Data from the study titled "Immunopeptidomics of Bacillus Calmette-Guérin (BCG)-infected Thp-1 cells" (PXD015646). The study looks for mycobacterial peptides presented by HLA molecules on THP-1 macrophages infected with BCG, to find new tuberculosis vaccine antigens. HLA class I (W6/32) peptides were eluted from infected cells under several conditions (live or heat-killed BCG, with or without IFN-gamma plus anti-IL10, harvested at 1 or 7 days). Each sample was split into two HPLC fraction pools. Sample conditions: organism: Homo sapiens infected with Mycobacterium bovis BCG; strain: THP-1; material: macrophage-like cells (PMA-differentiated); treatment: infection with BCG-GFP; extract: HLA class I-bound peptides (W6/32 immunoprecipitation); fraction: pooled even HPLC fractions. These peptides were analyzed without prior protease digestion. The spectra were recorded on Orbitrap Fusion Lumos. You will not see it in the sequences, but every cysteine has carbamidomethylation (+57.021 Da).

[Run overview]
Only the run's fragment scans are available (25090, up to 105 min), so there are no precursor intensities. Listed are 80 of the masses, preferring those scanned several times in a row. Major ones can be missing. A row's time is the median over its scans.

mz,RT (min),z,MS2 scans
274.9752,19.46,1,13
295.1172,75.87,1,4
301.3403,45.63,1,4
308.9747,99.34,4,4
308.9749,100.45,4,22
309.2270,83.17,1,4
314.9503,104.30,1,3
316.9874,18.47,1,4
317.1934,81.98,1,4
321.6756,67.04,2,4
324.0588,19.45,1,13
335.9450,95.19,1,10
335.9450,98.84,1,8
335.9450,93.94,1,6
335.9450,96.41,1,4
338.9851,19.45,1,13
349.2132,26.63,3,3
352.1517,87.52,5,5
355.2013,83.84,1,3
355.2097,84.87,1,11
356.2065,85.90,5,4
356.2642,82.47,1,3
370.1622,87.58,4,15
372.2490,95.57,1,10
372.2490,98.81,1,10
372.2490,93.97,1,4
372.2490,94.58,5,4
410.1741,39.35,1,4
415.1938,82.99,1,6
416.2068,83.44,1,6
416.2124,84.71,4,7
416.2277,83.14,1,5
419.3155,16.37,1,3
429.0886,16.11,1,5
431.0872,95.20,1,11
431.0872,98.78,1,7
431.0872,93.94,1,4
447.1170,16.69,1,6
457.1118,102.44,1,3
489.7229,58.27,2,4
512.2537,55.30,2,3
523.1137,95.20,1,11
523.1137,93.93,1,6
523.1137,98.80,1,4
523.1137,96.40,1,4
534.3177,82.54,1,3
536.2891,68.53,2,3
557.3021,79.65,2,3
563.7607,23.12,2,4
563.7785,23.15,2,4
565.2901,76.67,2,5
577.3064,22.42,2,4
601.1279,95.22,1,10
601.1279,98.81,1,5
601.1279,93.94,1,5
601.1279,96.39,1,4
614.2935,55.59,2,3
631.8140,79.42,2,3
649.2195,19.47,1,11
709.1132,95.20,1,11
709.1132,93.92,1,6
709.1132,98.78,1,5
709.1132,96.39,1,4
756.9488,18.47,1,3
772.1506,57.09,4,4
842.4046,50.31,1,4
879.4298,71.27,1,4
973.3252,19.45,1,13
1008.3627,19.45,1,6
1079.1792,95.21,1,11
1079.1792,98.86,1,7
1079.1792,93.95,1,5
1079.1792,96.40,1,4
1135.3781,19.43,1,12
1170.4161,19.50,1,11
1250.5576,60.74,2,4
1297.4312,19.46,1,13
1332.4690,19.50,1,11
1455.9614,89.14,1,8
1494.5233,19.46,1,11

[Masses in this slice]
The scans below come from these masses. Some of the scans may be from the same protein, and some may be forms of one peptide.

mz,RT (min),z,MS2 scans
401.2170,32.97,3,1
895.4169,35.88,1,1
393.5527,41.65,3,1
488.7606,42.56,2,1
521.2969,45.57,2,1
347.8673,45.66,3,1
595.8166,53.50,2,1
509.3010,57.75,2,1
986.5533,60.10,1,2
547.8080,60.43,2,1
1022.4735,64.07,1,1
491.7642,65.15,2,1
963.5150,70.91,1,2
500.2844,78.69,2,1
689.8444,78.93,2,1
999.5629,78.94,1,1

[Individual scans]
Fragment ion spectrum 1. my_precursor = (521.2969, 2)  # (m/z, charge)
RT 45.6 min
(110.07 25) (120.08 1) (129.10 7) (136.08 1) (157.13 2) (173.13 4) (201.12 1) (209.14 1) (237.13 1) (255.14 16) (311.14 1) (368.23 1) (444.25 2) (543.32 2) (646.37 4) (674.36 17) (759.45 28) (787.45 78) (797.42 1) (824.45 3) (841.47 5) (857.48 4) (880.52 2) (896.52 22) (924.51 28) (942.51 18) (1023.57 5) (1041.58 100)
Peptide call: SLSRVMIHV
Assignment confidence: very strong
From: Induced myeloid leukemia cell differentiation protein Mcl-1 (MCL1, Q07820, Homo sapiens)
Annotated peaks: 110.07 -> imm. H, 173.13 -> a(2), 201.12 -> b(2), 237.13 -> y(2)-H2O, 255.14 -> y(2), 368.23 -> y(3), 444.25 -> b(4), 543.32 -> b(5), 646.37 -> a(6), 674.36 -> b(6), 759.45 -> a(7), 787.45 -> b(7), 824.45 -> y(7)-NH3, 841.47 -> y(7), 896.52 -> a(8), 924.51 -> b(8), 1041.58 -> parent

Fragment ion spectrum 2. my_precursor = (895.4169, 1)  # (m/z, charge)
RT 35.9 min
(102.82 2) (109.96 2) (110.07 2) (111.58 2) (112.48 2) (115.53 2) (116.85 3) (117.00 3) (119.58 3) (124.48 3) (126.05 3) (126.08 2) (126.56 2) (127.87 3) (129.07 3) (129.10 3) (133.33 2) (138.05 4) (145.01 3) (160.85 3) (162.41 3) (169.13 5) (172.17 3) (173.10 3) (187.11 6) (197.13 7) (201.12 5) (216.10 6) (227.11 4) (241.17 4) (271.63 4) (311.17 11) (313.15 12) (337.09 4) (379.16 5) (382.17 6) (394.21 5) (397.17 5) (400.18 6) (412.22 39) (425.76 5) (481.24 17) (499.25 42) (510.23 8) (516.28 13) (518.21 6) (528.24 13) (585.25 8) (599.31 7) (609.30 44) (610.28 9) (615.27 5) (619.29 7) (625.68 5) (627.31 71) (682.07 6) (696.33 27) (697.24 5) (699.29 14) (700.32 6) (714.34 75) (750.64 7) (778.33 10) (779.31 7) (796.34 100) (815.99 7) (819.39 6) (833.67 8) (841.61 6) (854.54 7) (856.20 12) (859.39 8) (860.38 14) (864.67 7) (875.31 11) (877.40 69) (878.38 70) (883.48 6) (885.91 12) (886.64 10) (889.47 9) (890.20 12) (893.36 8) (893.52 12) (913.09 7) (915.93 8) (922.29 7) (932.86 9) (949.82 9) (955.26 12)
Peptide call: VPNTSQSY
Assignment confidence: very strong
From: BRISC complex subunit Abraxas 2 (ABRAXAS2, Q15018, Homo sapiens)
Annotated peaks: 169.13 -> a(2), 197.13 -> b(2), 216.10 -> internal NT, 311.17 -> b(3), 313.15 -> internal PNT, 379.16 -> y(3)-H2O, 394.21 -> b(4)-H2O, 397.17 -> y(3), 400.18 -> internal PNTS, 412.22 -> b(4), 481.24 -> b(5)-H2O, 499.25 -> b(5), 528.24 -> internal PNTSQ, 585.25 -> y(5), 599.31 -> a(6), 609.30 -> b(6)-H2O, 610.28 -> b(6)-NH3, 627.31 -> b(6), 696.33 -> b(7)-H2O, 699.29 -> y(6), 714.34 -> b(7), 778.33 -> y(7)-H2O, 779.31 -> y(7)-NH3, 796.34 -> y(7), 877.40 -> parent-H2O, 878.38 -> parent-NH3

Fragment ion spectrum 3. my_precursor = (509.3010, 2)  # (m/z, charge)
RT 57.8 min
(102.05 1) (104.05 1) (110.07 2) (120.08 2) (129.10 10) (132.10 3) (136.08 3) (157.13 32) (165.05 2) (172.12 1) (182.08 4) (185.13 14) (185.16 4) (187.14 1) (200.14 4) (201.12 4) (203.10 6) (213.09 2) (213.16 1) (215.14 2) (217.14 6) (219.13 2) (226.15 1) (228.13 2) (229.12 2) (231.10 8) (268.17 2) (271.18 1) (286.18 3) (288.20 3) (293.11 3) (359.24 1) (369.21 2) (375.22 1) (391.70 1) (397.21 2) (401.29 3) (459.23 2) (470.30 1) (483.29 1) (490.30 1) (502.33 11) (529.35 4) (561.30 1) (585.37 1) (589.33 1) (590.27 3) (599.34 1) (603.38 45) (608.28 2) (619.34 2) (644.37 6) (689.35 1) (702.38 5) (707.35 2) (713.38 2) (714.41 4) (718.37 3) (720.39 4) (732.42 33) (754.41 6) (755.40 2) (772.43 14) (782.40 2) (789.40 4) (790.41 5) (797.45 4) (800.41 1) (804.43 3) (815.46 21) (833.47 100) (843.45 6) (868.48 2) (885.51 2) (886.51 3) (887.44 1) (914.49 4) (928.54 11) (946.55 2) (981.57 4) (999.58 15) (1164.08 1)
Peptide call: ALTETTLRL
Assignment confidence: very strong
From: Protein phosphatase 1 regulatory subunit 12C (PPP1R12C, Q9BZL4, Homo sapiens)
Annotated peaks: 102.05 -> imm. E, 132.10 -> y(1), 157.13 -> a(2), 185.13 -> b(2), 187.14 -> internal LT-CO, 203.10 -> internal TT, 213.09 -> internal TE-H2O, 215.14 -> internal LT, 231.10 -> internal TE, 268.17 -> b(3)-H2O, 271.18 -> y(2)-NH3, 286.18 -> b(3), 288.20 -> y(2), 397.21 -> b(4)-H2O, 401.29 -> y(3), 502.33 -> y(4), 585.37 -> y(5)-H2O, 603.38 -> y(5), 714.41 -> y(6)-H2O, 732.42 -> y(6), 815.46 -> y(7)-H2O, 833.47 -> y(7), 868.48 -> b(8)-H2O, 928.54 -> y(8)-H2O, 946.55 -> y(8)

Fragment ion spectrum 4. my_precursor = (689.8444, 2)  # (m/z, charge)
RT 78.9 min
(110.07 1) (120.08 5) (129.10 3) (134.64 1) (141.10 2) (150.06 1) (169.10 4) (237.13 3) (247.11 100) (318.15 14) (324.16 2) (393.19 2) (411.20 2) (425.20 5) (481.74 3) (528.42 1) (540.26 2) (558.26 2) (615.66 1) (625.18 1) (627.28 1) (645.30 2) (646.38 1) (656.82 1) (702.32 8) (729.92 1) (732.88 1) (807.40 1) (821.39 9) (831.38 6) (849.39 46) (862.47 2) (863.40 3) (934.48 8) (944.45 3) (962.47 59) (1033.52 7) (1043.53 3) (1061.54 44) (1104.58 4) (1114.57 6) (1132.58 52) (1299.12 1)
Peptide call: VHSSFSGFLVAPM
Assignment confidence: very strong
From: Collagen alpha-1(X) chain (COL10A1, Q03692, Homo sapiens)
Annotated peaks: 110.07 -> imm. H, 120.08 -> imm. F, 141.10 -> internal AP-CO, 150.06 -> y(1), 169.10 -> internal AP, 237.13 -> b(2), 247.11 -> y(2), 318.15 -> y(3), 324.16 -> b(3), 393.19 -> b(4)-H2O, 411.20 -> b(4), 425.20 -> b(8)++, 481.74 -> b(9)++, 540.26 -> b(5)-H2O, 558.26 -> b(5), 627.28 -> b(6)-H2O, 645.30 -> b(6), 702.32 -> b(7), 821.39 -> a(8), 831.38 -> b(8)-H2O, 849.39 -> b(8), 934.48 -> a(9), 944.45 -> b(9)-H2O, 962.47 -> b(9), 1043.53 -> b(10)-H2O, 1061.54 -> b(10), 1104.58 -> a(11), 1114.57 -> b(11)-H2O, 1132.58 -> b(11)

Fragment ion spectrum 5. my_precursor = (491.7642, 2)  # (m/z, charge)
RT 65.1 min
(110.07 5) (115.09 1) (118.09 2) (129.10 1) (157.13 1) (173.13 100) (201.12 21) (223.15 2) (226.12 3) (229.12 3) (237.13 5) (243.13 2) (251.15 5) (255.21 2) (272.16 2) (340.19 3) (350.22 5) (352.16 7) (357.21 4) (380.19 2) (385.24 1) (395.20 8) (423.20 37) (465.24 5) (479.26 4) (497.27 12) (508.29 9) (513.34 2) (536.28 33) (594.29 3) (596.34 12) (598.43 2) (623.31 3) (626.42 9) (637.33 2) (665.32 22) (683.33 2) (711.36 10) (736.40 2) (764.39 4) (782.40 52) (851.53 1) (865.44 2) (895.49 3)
Peptide call: SLADVHIEV
Assignment confidence: very strong
From: TATA-binding protein-associated factor 172 (BTAF1, O14981, Homo sapiens)
Annotated peaks: 110.07 -> imm. H, 118.09 -> y(1), 173.13 -> a(2), 201.12 -> b(2), 223.15 -> internal HI-CO, 229.12 -> y(2)-H2O, 237.13 -> internal VH, 243.13 -> internal IE, 251.15 -> internal HI, 272.16 -> b(3), 350.22 -> internal VHI, 352.16 -> internal DVH, 380.19 -> internal HIE, 423.20 -> internal ADVH, 465.24 -> internal DVHI, 479.26 -> y(4)-H2O, 497.27 -> y(4), 596.34 -> y(5), 623.31 -> b(6), 711.36 -> y(6), 736.40 -> b(7), 764.39 -> y(7)-H2O, 782.40 -> y(7), 865.44 -> b(8), 895.49 -> y(8)

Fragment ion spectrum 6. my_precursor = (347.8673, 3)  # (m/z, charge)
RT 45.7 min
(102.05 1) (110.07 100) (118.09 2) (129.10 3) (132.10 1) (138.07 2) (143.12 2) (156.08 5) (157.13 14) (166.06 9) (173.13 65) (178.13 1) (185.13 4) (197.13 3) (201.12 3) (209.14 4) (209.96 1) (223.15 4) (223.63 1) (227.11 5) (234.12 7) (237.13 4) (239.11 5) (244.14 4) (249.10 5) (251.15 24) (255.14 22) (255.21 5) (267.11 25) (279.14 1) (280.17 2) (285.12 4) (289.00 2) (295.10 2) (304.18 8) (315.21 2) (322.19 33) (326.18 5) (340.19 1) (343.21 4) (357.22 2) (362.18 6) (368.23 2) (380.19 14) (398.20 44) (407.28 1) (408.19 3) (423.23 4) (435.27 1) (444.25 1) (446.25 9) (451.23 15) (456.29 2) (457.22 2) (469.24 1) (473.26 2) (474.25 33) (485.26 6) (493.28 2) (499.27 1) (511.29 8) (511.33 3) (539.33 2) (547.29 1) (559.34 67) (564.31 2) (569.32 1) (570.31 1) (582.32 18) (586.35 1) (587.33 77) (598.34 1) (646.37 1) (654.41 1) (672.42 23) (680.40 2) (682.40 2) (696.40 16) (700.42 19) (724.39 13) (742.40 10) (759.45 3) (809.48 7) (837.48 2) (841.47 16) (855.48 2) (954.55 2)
Same neutral mass as scan 1, at another charge and at about the same time. Shared peaks include scan 1's b(2), b(4), y(2), y(3) and y(7).
Peptide call: SLSRVMIHV
Assignment confidence: very strong
From: Induced myeloid leukemia cell differentiation protein Mcl-1 (MCL1, Q07820, Homo sapiens)
Annotated peaks: 110.07 -> imm. H, 118.09 -> y(1), 173.13 -> a(2), 201.12 -> b(2), 237.13 -> y(2)-H2O, 255.14 -> y(2), 343.21 -> internal SRV, 357.22 -> internal LSR, 368.23 -> y(3), 444.25 -> b(4), 456.29 -> internal LSRV, 474.25 -> internal SRVM, 499.27 -> y(4), 598.34 -> y(5), 841.47 -> y(7), 954.55 -> y(8)

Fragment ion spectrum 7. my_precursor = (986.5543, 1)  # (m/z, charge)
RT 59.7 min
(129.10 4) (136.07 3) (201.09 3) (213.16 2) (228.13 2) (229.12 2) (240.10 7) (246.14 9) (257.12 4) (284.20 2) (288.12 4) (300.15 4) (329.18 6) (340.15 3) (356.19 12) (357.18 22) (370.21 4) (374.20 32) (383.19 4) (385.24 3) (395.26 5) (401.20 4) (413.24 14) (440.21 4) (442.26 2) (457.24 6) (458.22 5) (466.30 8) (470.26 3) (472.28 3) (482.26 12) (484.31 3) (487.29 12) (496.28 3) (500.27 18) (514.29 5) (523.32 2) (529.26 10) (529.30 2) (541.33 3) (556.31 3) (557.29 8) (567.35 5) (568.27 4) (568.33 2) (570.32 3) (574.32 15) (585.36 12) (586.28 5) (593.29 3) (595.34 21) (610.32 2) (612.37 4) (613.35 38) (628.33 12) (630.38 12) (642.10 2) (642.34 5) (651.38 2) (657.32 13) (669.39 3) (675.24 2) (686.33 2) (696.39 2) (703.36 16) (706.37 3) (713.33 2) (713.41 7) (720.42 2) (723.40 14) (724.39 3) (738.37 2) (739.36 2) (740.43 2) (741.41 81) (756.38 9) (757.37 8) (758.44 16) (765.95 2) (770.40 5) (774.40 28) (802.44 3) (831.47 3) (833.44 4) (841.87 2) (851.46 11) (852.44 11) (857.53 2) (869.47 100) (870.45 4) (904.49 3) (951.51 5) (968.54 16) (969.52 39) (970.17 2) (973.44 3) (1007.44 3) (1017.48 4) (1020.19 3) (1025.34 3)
Peptide call: IVAESLQQV
Assignment confidence: very strong
From: Signal transducer and activator of transcription 1-alpha/beta (STAT1, P42224, Homo sapiens)
Annotated peaks: 201.09 -> internal AE, 213.16 -> b(2), 228.13 -> y(2)-H2O, 246.14 -> y(2), 257.12 -> internal QQ, 284.20 -> b(3), 288.12 -> internal AES, 300.15 -> internal VAE, 329.18 -> internal SLQ, 356.19 -> y(3)-H2O, 370.21 -> internal LQQ, 374.20 -> y(3), 385.24 -> a(4), 401.20 -> internal AESL, 413.24 -> b(4), 457.24 -> internal SLQQ, 458.22 -> internal ESLQ, 470.26 -> y(4)-NH3, 472.28 -> a(5), 482.26 -> b(5)-H2O, 487.29 -> y(4), 500.27 -> b(5), 556.31 -> y(5)-H2O, 557.29 -> y(5)-NH3, 574.32 -> y(5), 585.36 -> a(6), 595.34 -> b(6)-H2O, 613.35 -> b(6), 686.33 -> y(6)-NH3, 703.36 -> y(6), 713.41 -> a(7), 723.40 -> b(7)-H2O, 724.39 -> b(7)-NH3, 741.41 -> b(7), 756.38 -> y(7)-H2O, 757.37 -> y(7)-NH3, 774.40 -> y(7), 851.46 -> b(8)-H2O, 852.44 -> b(8)-NH3, 869.47 -> b(8), 968.54 -> parent-H2O, 969.52 -> parent-NH3

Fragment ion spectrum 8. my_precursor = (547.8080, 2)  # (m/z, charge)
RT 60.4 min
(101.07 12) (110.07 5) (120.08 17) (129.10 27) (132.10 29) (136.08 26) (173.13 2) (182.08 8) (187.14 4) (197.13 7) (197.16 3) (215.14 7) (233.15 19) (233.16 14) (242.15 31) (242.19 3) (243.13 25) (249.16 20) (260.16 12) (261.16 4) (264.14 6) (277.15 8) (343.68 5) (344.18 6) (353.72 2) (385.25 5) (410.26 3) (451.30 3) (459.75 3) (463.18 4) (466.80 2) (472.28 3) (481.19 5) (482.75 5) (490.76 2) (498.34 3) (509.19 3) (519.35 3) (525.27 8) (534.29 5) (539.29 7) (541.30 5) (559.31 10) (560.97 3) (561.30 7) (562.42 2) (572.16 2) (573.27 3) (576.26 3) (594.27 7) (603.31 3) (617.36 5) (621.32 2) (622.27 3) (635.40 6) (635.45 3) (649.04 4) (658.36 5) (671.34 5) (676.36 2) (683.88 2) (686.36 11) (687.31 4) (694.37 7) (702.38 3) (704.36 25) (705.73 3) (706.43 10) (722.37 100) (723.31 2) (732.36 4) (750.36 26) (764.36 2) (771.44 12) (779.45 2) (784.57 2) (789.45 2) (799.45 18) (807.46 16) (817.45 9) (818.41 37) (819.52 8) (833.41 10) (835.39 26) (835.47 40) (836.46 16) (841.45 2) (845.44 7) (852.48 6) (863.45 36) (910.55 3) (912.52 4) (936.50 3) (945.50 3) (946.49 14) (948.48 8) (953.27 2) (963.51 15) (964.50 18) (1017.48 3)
Peptide call: KLTESYIQL
Assignment confidence: very strong
From: Plexin-D1 (PLXND1, Q9Y4D7, Homo sapiens)
Annotated peaks: 101.07 -> imm. Q, 132.10 -> y(1), 136.08 -> imm. Y, 242.15 -> y(2)-H2O, 242.19 -> b(2), 243.13 -> y(2)-NH3, 260.16 -> y(2), 472.28 -> b(4), 481.19 -> internal TESY, 539.29 -> parent-NH3++, 541.30 -> b(5)-H2O, 559.31 -> b(5), 694.37 -> a(6), 704.36 -> b(6)-H2O, 722.37 -> b(6), 817.45 -> b(7)-H2O, 945.50 -> b(8)-H2O, 946.49 -> b(8)-NH3, 963.51 -> b(8)

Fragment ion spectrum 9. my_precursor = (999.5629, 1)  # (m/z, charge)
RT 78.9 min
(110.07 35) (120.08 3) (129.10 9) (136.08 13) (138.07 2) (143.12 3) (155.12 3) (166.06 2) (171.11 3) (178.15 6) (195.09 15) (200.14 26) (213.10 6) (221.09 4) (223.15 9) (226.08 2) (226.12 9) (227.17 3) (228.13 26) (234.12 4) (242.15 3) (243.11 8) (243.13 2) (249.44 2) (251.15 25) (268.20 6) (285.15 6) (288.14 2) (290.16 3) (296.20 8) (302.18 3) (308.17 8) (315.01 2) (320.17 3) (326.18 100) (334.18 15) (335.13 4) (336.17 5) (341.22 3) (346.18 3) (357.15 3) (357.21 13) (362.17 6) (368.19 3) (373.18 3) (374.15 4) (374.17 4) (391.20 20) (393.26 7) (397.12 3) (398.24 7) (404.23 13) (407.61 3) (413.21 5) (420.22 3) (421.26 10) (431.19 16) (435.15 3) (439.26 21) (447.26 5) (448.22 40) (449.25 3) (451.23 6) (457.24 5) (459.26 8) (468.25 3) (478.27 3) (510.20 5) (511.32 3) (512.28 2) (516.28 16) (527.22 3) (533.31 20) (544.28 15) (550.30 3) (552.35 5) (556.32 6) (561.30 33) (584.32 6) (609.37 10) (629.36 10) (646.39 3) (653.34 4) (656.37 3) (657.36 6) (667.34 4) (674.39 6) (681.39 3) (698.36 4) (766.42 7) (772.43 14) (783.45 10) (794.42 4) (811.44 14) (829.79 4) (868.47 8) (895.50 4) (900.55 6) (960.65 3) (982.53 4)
Peptide call: NLYGLLHGL
Assignment confidence: very strong
From: Rho guanine nucleotide exchange factor 2 (ARHGEF2, Q92974, Homo sapiens)
Annotated peaks: 110.07 -> imm. H, 136.08 -> imm. Y, 171.11 -> y(2)-H2O, 195.09 -> internal HG, 200.14 -> a(2), 221.09 -> internal YG, 223.15 -> internal LH-CO, 227.17 -> internal LL, 228.13 -> b(2), 251.15 -> internal LH, 308.17 -> y(3)-H2O, 326.18 -> y(3), 334.18 -> internal LYG, 391.20 -> b(3), 420.22 -> a(4), 421.26 -> y(4)-H2O, 431.19 -> b(4)-NH3, 439.26 -> y(4), 447.26 -> internal LYGL, 448.22 -> b(4), 533.31 -> a(5), 552.35 -> y(5), 561.30 -> b(5), 609.37 -> y(6), 646.39 -> a(6), 656.37 -> b(6)-H2O, 657.36 -> b(6)-NH3, 674.39 -> b(6), 772.43 -> y(7), 783.45 -> a(7), 794.42 -> b(7)-NH3, 811.44 -> b(7), 868.47 -> b(8), 982.53 -> parent-NH3

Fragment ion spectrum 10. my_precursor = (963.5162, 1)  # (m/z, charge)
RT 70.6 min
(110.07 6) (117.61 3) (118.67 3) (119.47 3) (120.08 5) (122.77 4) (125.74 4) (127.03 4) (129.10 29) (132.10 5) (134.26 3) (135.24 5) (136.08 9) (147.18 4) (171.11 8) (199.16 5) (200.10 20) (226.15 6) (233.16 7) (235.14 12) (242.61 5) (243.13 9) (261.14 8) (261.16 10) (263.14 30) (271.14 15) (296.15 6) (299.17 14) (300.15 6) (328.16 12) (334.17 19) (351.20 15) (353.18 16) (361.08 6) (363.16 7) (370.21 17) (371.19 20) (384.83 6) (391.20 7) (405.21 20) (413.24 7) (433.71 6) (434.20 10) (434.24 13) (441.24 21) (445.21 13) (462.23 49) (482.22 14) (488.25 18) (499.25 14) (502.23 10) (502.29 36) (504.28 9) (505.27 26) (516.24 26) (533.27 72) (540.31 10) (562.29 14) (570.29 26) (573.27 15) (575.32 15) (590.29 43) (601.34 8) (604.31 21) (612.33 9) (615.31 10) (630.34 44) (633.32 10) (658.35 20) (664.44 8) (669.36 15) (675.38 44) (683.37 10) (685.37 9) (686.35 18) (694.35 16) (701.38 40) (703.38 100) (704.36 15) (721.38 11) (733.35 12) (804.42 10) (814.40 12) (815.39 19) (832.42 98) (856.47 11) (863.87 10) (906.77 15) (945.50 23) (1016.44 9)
Peptide call: YVAQAGLEL
Assignment confidence: very strong
From: Protein GVQW3 (GVQW3, Q3ZCU0, Homo sapiens) (or a close relative)
Annotated peaks: 132.10 -> y(1), 136.08 -> imm. Y, 171.11 -> internal VA, 200.10 -> internal AQ, 235.14 -> a(2), 243.13 -> y(2)-H2O, 261.14 -> y(2), 263.14 -> b(2), 271.14 -> internal AQA, 299.17 -> internal VAQ, 300.15 -> internal GLE, 328.16 -> internal AQAG, 334.17 -> b(3), 370.21 -> internal VAQA, 371.19 -> internal AGLE, 434.24 -> a(4), 445.21 -> b(4)-NH3, 462.23 -> b(4), 502.29 -> y(5), 505.27 -> a(5), 516.24 -> b(5)-NH3, 533.27 -> b(5), 562.29 -> a(6), 573.27 -> b(6)-NH3, 590.29 -> b(6), 612.33 -> y(6)-H2O, 630.34 -> y(6), 675.38 -> a(7), 683.37 -> y(7)-H2O, 685.37 -> b(7)-H2O, 686.35 -> b(7)-NH3, 701.38 -> y(7), 703.38 -> b(7), 804.42 -> a(8), 814.40 -> b(8)-H2O, 815.39 -> b(8)-NH3, 832.42 -> b(8), 945.50 -> parent-H2O

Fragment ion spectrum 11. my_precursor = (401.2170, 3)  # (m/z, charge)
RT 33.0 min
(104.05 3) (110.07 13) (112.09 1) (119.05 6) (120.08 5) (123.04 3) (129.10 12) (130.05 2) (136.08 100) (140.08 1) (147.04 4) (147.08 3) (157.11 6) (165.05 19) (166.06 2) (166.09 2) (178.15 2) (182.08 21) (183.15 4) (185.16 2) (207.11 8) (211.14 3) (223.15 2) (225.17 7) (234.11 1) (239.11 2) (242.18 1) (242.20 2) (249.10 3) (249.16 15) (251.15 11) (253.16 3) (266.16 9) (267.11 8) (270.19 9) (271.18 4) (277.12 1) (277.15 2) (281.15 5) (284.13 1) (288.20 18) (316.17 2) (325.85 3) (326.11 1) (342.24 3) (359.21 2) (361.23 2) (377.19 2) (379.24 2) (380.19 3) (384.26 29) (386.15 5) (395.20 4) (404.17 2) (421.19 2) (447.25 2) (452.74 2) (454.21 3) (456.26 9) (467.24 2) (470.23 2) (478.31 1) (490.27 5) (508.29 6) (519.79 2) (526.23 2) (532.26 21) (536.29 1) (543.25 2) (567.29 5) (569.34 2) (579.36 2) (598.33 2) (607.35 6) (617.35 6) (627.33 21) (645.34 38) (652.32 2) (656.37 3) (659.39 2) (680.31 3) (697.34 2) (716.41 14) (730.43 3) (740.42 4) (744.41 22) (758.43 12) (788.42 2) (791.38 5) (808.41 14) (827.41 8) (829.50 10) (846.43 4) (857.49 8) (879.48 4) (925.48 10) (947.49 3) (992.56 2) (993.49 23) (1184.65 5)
Peptide call: YLHEHKIVY
Assignment confidence: very strong
From: Serine/threonine-protein kinase N2 (PKN2, Q16513, Homo sapiens)
Annotated peaks: 110.07 -> imm. H, 136.08 -> imm. Y, 182.08 -> y(1), 249.16 -> a(2), 277.15 -> b(2), 281.15 -> y(2), 377.19 -> internal EHK-H2O, 379.24 -> internal HKI, 380.19 -> internal LHE, 386.15 -> internal HEH-H2O, 395.20 -> internal EHK, 404.17 -> internal HEH, 452.74 -> b(7)-NH3++, 478.31 -> internal HKIV, 508.29 -> internal EHKI, 519.79 -> y(8)++, 532.26 -> internal HEHK, 543.25 -> b(4), 652.32 -> a(5), 659.39 -> y(5), 680.31 -> b(5), 791.38 -> b(6)-NH3, 808.41 -> b(6), 925.48 -> y(7)

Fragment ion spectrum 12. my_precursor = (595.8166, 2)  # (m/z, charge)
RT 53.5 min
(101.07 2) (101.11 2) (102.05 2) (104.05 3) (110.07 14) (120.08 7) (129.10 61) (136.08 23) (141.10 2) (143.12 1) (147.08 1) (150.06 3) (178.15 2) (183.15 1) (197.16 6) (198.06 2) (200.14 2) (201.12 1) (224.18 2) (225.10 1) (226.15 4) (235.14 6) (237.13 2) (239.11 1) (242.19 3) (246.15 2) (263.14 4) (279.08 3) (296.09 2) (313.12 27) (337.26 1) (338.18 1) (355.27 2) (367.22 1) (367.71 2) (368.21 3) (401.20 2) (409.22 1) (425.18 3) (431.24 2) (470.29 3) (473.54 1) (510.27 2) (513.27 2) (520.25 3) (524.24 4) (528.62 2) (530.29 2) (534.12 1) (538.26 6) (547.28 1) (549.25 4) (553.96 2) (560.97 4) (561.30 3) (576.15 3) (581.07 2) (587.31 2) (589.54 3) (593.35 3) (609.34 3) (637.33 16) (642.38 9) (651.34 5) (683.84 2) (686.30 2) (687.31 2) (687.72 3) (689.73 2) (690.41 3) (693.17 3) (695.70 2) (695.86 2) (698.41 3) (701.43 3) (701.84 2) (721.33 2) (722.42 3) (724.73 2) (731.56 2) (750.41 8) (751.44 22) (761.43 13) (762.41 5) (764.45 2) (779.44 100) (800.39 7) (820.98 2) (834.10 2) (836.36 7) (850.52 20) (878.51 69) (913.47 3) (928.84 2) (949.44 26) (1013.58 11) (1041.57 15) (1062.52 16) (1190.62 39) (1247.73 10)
Peptide call: KLLDATHVYM
Assignment confidence: very strong
From: Monocarboxylate transporter 4 (SLC16A3, O15427, Homo sapiens)
Annotated peaks: 101.11 -> a(1), 104.05 -> imm. M, 110.07 -> imm. H, 136.08 -> imm. Y, 150.06 -> y(1), 224.18 -> b(2)-H2O, 235.14 -> internal VY-CO, 237.13 -> internal HV, 239.11 -> internal TH, 242.19 -> b(2), 263.14 -> internal VY, 313.12 -> y(2), 337.26 -> b(3)-H2O, 338.18 -> internal THV, 355.27 -> b(3), 401.20 -> internal LDAT, 409.22 -> internal ATHV, 425.18 -> internal DATH, 431.24 -> b(8)-NH3++, 470.29 -> b(4), 549.25 -> y(4), 587.31 -> parent-NH3++, 642.38 -> b(6), 721.33 -> y(6), 751.44 -> a(7), 761.43 -> b(7)-H2O, 762.41 -> b(7)-NH3, 779.44 -> b(7), 836.36 -> y(7), 878.51 -> b(8), 949.44 -> y(8), 1013.58 -> a(9), 1041.57 -> b(9), 1062.52 -> y(9), 1190.62 -> parent

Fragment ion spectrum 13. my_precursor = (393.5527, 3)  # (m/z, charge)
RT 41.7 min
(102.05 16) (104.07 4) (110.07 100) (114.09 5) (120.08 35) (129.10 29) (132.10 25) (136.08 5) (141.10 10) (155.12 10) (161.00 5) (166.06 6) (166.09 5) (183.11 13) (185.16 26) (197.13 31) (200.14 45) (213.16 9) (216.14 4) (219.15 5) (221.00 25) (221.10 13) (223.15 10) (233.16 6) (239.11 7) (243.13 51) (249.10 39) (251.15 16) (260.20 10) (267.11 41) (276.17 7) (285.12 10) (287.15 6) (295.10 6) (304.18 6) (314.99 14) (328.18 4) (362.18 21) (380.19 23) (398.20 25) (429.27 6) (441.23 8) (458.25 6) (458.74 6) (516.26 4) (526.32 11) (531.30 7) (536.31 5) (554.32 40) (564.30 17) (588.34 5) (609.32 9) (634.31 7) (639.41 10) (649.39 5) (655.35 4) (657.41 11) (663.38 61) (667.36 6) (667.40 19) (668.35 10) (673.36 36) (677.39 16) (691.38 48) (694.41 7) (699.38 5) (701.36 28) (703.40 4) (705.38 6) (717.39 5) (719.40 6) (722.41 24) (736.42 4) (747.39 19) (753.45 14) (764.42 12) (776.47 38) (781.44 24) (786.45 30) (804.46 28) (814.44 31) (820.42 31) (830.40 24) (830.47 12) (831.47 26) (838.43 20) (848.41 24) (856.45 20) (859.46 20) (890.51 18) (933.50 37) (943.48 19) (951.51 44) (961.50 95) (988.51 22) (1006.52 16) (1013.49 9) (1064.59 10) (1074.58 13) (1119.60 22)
Peptide call: NLFRHLHEI
Assignment confidence: very strong
From: GTP-binding protein 2 (GTPBP2, Q9BX10, Homo sapiens)
Annotated peaks: 102.05 -> imm. E, 110.07 -> imm. H, 114.09 -> y(1)-H2O, 120.08 -> imm. F, 132.10 -> y(1), 200.14 -> a(2), 243.13 -> y(2)-H2O, 380.19 -> y(3)-H2O, 398.20 -> y(3), 441.23 -> internal FRH, 531.30 -> b(4), 554.32 -> internal LFRH, 753.45 -> a(6), 764.42 -> b(6)-NH3, 781.44 -> b(6), 933.50 -> y(7)-H2O, 951.51 -> y(7), 1064.59 -> y(8)

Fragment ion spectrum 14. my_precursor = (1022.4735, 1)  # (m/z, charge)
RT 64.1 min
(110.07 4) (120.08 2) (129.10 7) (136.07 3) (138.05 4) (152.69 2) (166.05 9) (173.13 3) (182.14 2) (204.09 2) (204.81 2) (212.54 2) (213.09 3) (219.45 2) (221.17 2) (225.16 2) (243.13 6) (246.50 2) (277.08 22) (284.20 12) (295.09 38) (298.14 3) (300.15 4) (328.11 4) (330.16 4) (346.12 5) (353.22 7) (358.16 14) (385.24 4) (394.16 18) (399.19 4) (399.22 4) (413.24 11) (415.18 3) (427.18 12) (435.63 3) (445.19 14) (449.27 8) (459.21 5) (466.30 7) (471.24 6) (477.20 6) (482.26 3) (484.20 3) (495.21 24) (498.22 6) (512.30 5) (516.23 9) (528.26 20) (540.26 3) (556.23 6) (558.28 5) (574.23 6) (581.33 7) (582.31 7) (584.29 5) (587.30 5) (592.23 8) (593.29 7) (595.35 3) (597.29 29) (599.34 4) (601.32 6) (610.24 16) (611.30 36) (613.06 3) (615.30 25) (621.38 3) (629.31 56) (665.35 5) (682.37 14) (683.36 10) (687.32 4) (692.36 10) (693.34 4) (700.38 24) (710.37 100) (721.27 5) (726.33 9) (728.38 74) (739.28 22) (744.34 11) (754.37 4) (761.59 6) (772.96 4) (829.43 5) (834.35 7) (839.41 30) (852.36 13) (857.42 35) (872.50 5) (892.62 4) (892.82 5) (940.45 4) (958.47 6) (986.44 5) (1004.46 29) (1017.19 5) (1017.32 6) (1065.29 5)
Peptide call: GLIEDTVEM(ox)
Assignment confidence: very strong
From: Son of sevenless homolog 2 (SOS2, Q07890, Homo sapiens)
Annotated peaks: 166.05 -> y(1), 243.13 -> internal IE, 277.08 -> y(2)-H2O, 284.20 -> b(3), 295.09 -> y(2), 328.11 -> internal EDT-H2O, 330.16 -> y(3)-CH4SO, 346.12 -> internal EDT, 358.16 -> internal IED, 385.24 -> a(4), 394.16 -> y(3), 413.24 -> b(4), 445.19 -> internal EDTV, 459.21 -> internal IEDT, 471.24 -> internal LIED, 477.20 -> y(4)-H2O, 495.21 -> y(4), 528.26 -> b(5), 592.23 -> y(5)-H2O, 601.32 -> a(6), 610.24 -> y(5), 611.30 -> b(6)-H2O, 629.31 -> b(6), 700.38 -> a(7), 710.37 -> b(7)-H2O, 721.27 -> y(6)-H2O, 728.38 -> b(7), 739.28 -> y(6), 829.43 -> a(8), 834.35 -> y(7)-H2O, 839.41 -> b(8)-H2O, 852.36 -> y(7), 857.42 -> b(8), 958.47 -> parent-CH4SO, 1004.46 -> parent-H2O

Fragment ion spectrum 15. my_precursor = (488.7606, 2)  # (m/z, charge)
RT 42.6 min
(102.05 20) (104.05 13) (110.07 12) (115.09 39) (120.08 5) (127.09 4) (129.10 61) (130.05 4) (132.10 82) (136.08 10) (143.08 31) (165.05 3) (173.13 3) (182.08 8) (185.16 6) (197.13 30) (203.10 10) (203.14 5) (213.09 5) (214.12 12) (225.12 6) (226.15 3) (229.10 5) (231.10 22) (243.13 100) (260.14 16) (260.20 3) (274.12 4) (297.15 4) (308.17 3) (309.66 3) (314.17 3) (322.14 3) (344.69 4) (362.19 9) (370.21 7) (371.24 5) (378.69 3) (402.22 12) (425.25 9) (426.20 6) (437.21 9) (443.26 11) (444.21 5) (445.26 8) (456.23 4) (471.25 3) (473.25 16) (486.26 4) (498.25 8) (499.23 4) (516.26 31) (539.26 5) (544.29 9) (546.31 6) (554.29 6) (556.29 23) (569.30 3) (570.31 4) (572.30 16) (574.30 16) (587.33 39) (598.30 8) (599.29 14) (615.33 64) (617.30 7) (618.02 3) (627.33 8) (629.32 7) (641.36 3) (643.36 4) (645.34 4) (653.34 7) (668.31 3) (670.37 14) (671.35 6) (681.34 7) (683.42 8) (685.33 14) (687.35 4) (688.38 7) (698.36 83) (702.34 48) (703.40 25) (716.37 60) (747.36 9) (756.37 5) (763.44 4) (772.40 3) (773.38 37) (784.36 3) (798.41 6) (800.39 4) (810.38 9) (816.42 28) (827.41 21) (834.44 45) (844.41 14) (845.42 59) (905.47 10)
Peptide call: AAMKNVTEL
Assignment confidence: very strong
From: 14-3-3 protein gamma (YWHAG, P61981, Homo sapiens)
Annotated peaks: 102.05 -> imm. E, 104.05 -> imm. M, 115.09 -> a(2), 132.10 -> y(1), 143.08 -> b(2), 203.10 -> internal TE-CO, 213.09 -> internal TE-H2O, 214.12 -> internal NV, 231.10 -> internal TE, 243.13 -> y(2)-H2O, 260.14 -> internal MK, 274.12 -> b(3), 308.17 -> b(6)++, 362.19 -> y(3), 402.22 -> b(4), 443.26 -> internal KNVT, 444.21 -> internal NVTE, 473.25 -> internal MKNV, 498.25 -> b(5)-H2O, 499.23 -> b(5)-NH3, 516.26 -> b(5), 587.33 -> a(6), 598.30 -> b(6)-NH3, 615.33 -> b(6), 688.38 -> a(7), 698.36 -> b(7)-H2O, 703.40 -> y(6), 716.37 -> b(7), 816.42 -> y(7)-H2O, 827.41 -> b(8)-H2O, 834.44 -> y(7), 845.42 -> b(8), 905.47 -> y(8)

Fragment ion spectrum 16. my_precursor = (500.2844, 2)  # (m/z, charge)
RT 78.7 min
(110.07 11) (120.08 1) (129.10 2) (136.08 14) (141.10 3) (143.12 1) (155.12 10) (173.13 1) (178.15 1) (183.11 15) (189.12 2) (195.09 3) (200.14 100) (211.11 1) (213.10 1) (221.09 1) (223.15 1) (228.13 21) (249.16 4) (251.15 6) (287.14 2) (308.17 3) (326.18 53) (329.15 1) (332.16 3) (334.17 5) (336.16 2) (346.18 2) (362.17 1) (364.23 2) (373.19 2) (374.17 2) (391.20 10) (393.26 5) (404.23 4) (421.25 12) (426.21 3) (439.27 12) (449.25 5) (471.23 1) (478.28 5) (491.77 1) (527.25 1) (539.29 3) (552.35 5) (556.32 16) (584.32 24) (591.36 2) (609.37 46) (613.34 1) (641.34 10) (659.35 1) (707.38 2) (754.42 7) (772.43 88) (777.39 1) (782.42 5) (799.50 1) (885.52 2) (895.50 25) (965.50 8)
Same neutral mass as scan 9, in a different charge state and at about the same time. Shared peaks include scan 9's b(2), b(3), y(3), y(4), y(5), y(6) and y(7).
Peptide call: NLYGLLHGL
Assignment confidence: very strong
From: Rho guanine nucleotide exchange factor 2 (ARHGEF2, Q92974, Homo sapiens)
Annotated peaks: 110.07 -> imm. H, 136.08 -> imm. Y, 189.12 -> y(2), 195.09 -> internal HG, 200.14 -> a(2), 211.11 -> b(2)-NH3, 221.09 -> internal YG, 223.15 -> internal LH-CO, 228.13 -> b(2), 251.15 -> internal LH, 308.17 -> y(3)-H2O, 326.18 -> y(3), 334.17 -> internal LYG, 364.23 -> internal LLH, 373.19 -> b(3)-H2O, 374.17 -> b(3)-NH3, 391.20 -> b(3), 421.25 -> y(4)-H2O, 439.27 -> y(4), 491.77 -> parent-NH3++, 552.35 -> y(5), 609.37 -> y(6), 772.43 -> y(7), 885.52 -> y(8)

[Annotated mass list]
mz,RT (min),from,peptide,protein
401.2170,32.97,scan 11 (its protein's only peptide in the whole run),YLHEHKIVY,PKN2 (rests on one peptide)
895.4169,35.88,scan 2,VPNTSQSY,ABRAXAS2
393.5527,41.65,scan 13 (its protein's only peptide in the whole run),NLFRHLHEI,GTPBP2 (rests on one peptide)
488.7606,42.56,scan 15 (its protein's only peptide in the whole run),AAMKNVTEL,YWHAG (rests on one peptide)
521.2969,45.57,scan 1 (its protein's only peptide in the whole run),SLSRVMIHV,MCL1 (rests on one peptide)
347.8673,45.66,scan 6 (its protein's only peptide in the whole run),SLSRVMIHV,MCL1 (rests on one peptide)
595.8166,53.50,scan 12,KLLDATHVYM,SLC16A3
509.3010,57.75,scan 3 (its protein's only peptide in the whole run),ALTETTLRL,PPP1R12C (rests on one peptide)
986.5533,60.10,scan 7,IVAESLQQV,STAT1
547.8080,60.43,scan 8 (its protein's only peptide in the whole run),KLTESYIQL,PLXND1 (rests on one peptide)
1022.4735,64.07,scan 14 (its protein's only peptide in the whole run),GLIEDTVEM(ox),SOS2 (rests on one peptide)
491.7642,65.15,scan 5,SLADVHIEV,BTAF1
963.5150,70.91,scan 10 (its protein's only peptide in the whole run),YVAQAGLEL,GVQW3 (or a close relative) (rests on one peptide)
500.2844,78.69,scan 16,NLYGLLHGL,ARHGEF2
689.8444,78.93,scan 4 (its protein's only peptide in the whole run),VHSSFSGFLVAPM,COL10A1 (rests on one peptide)
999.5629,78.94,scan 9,NLYGLLHGL,ARHGEF2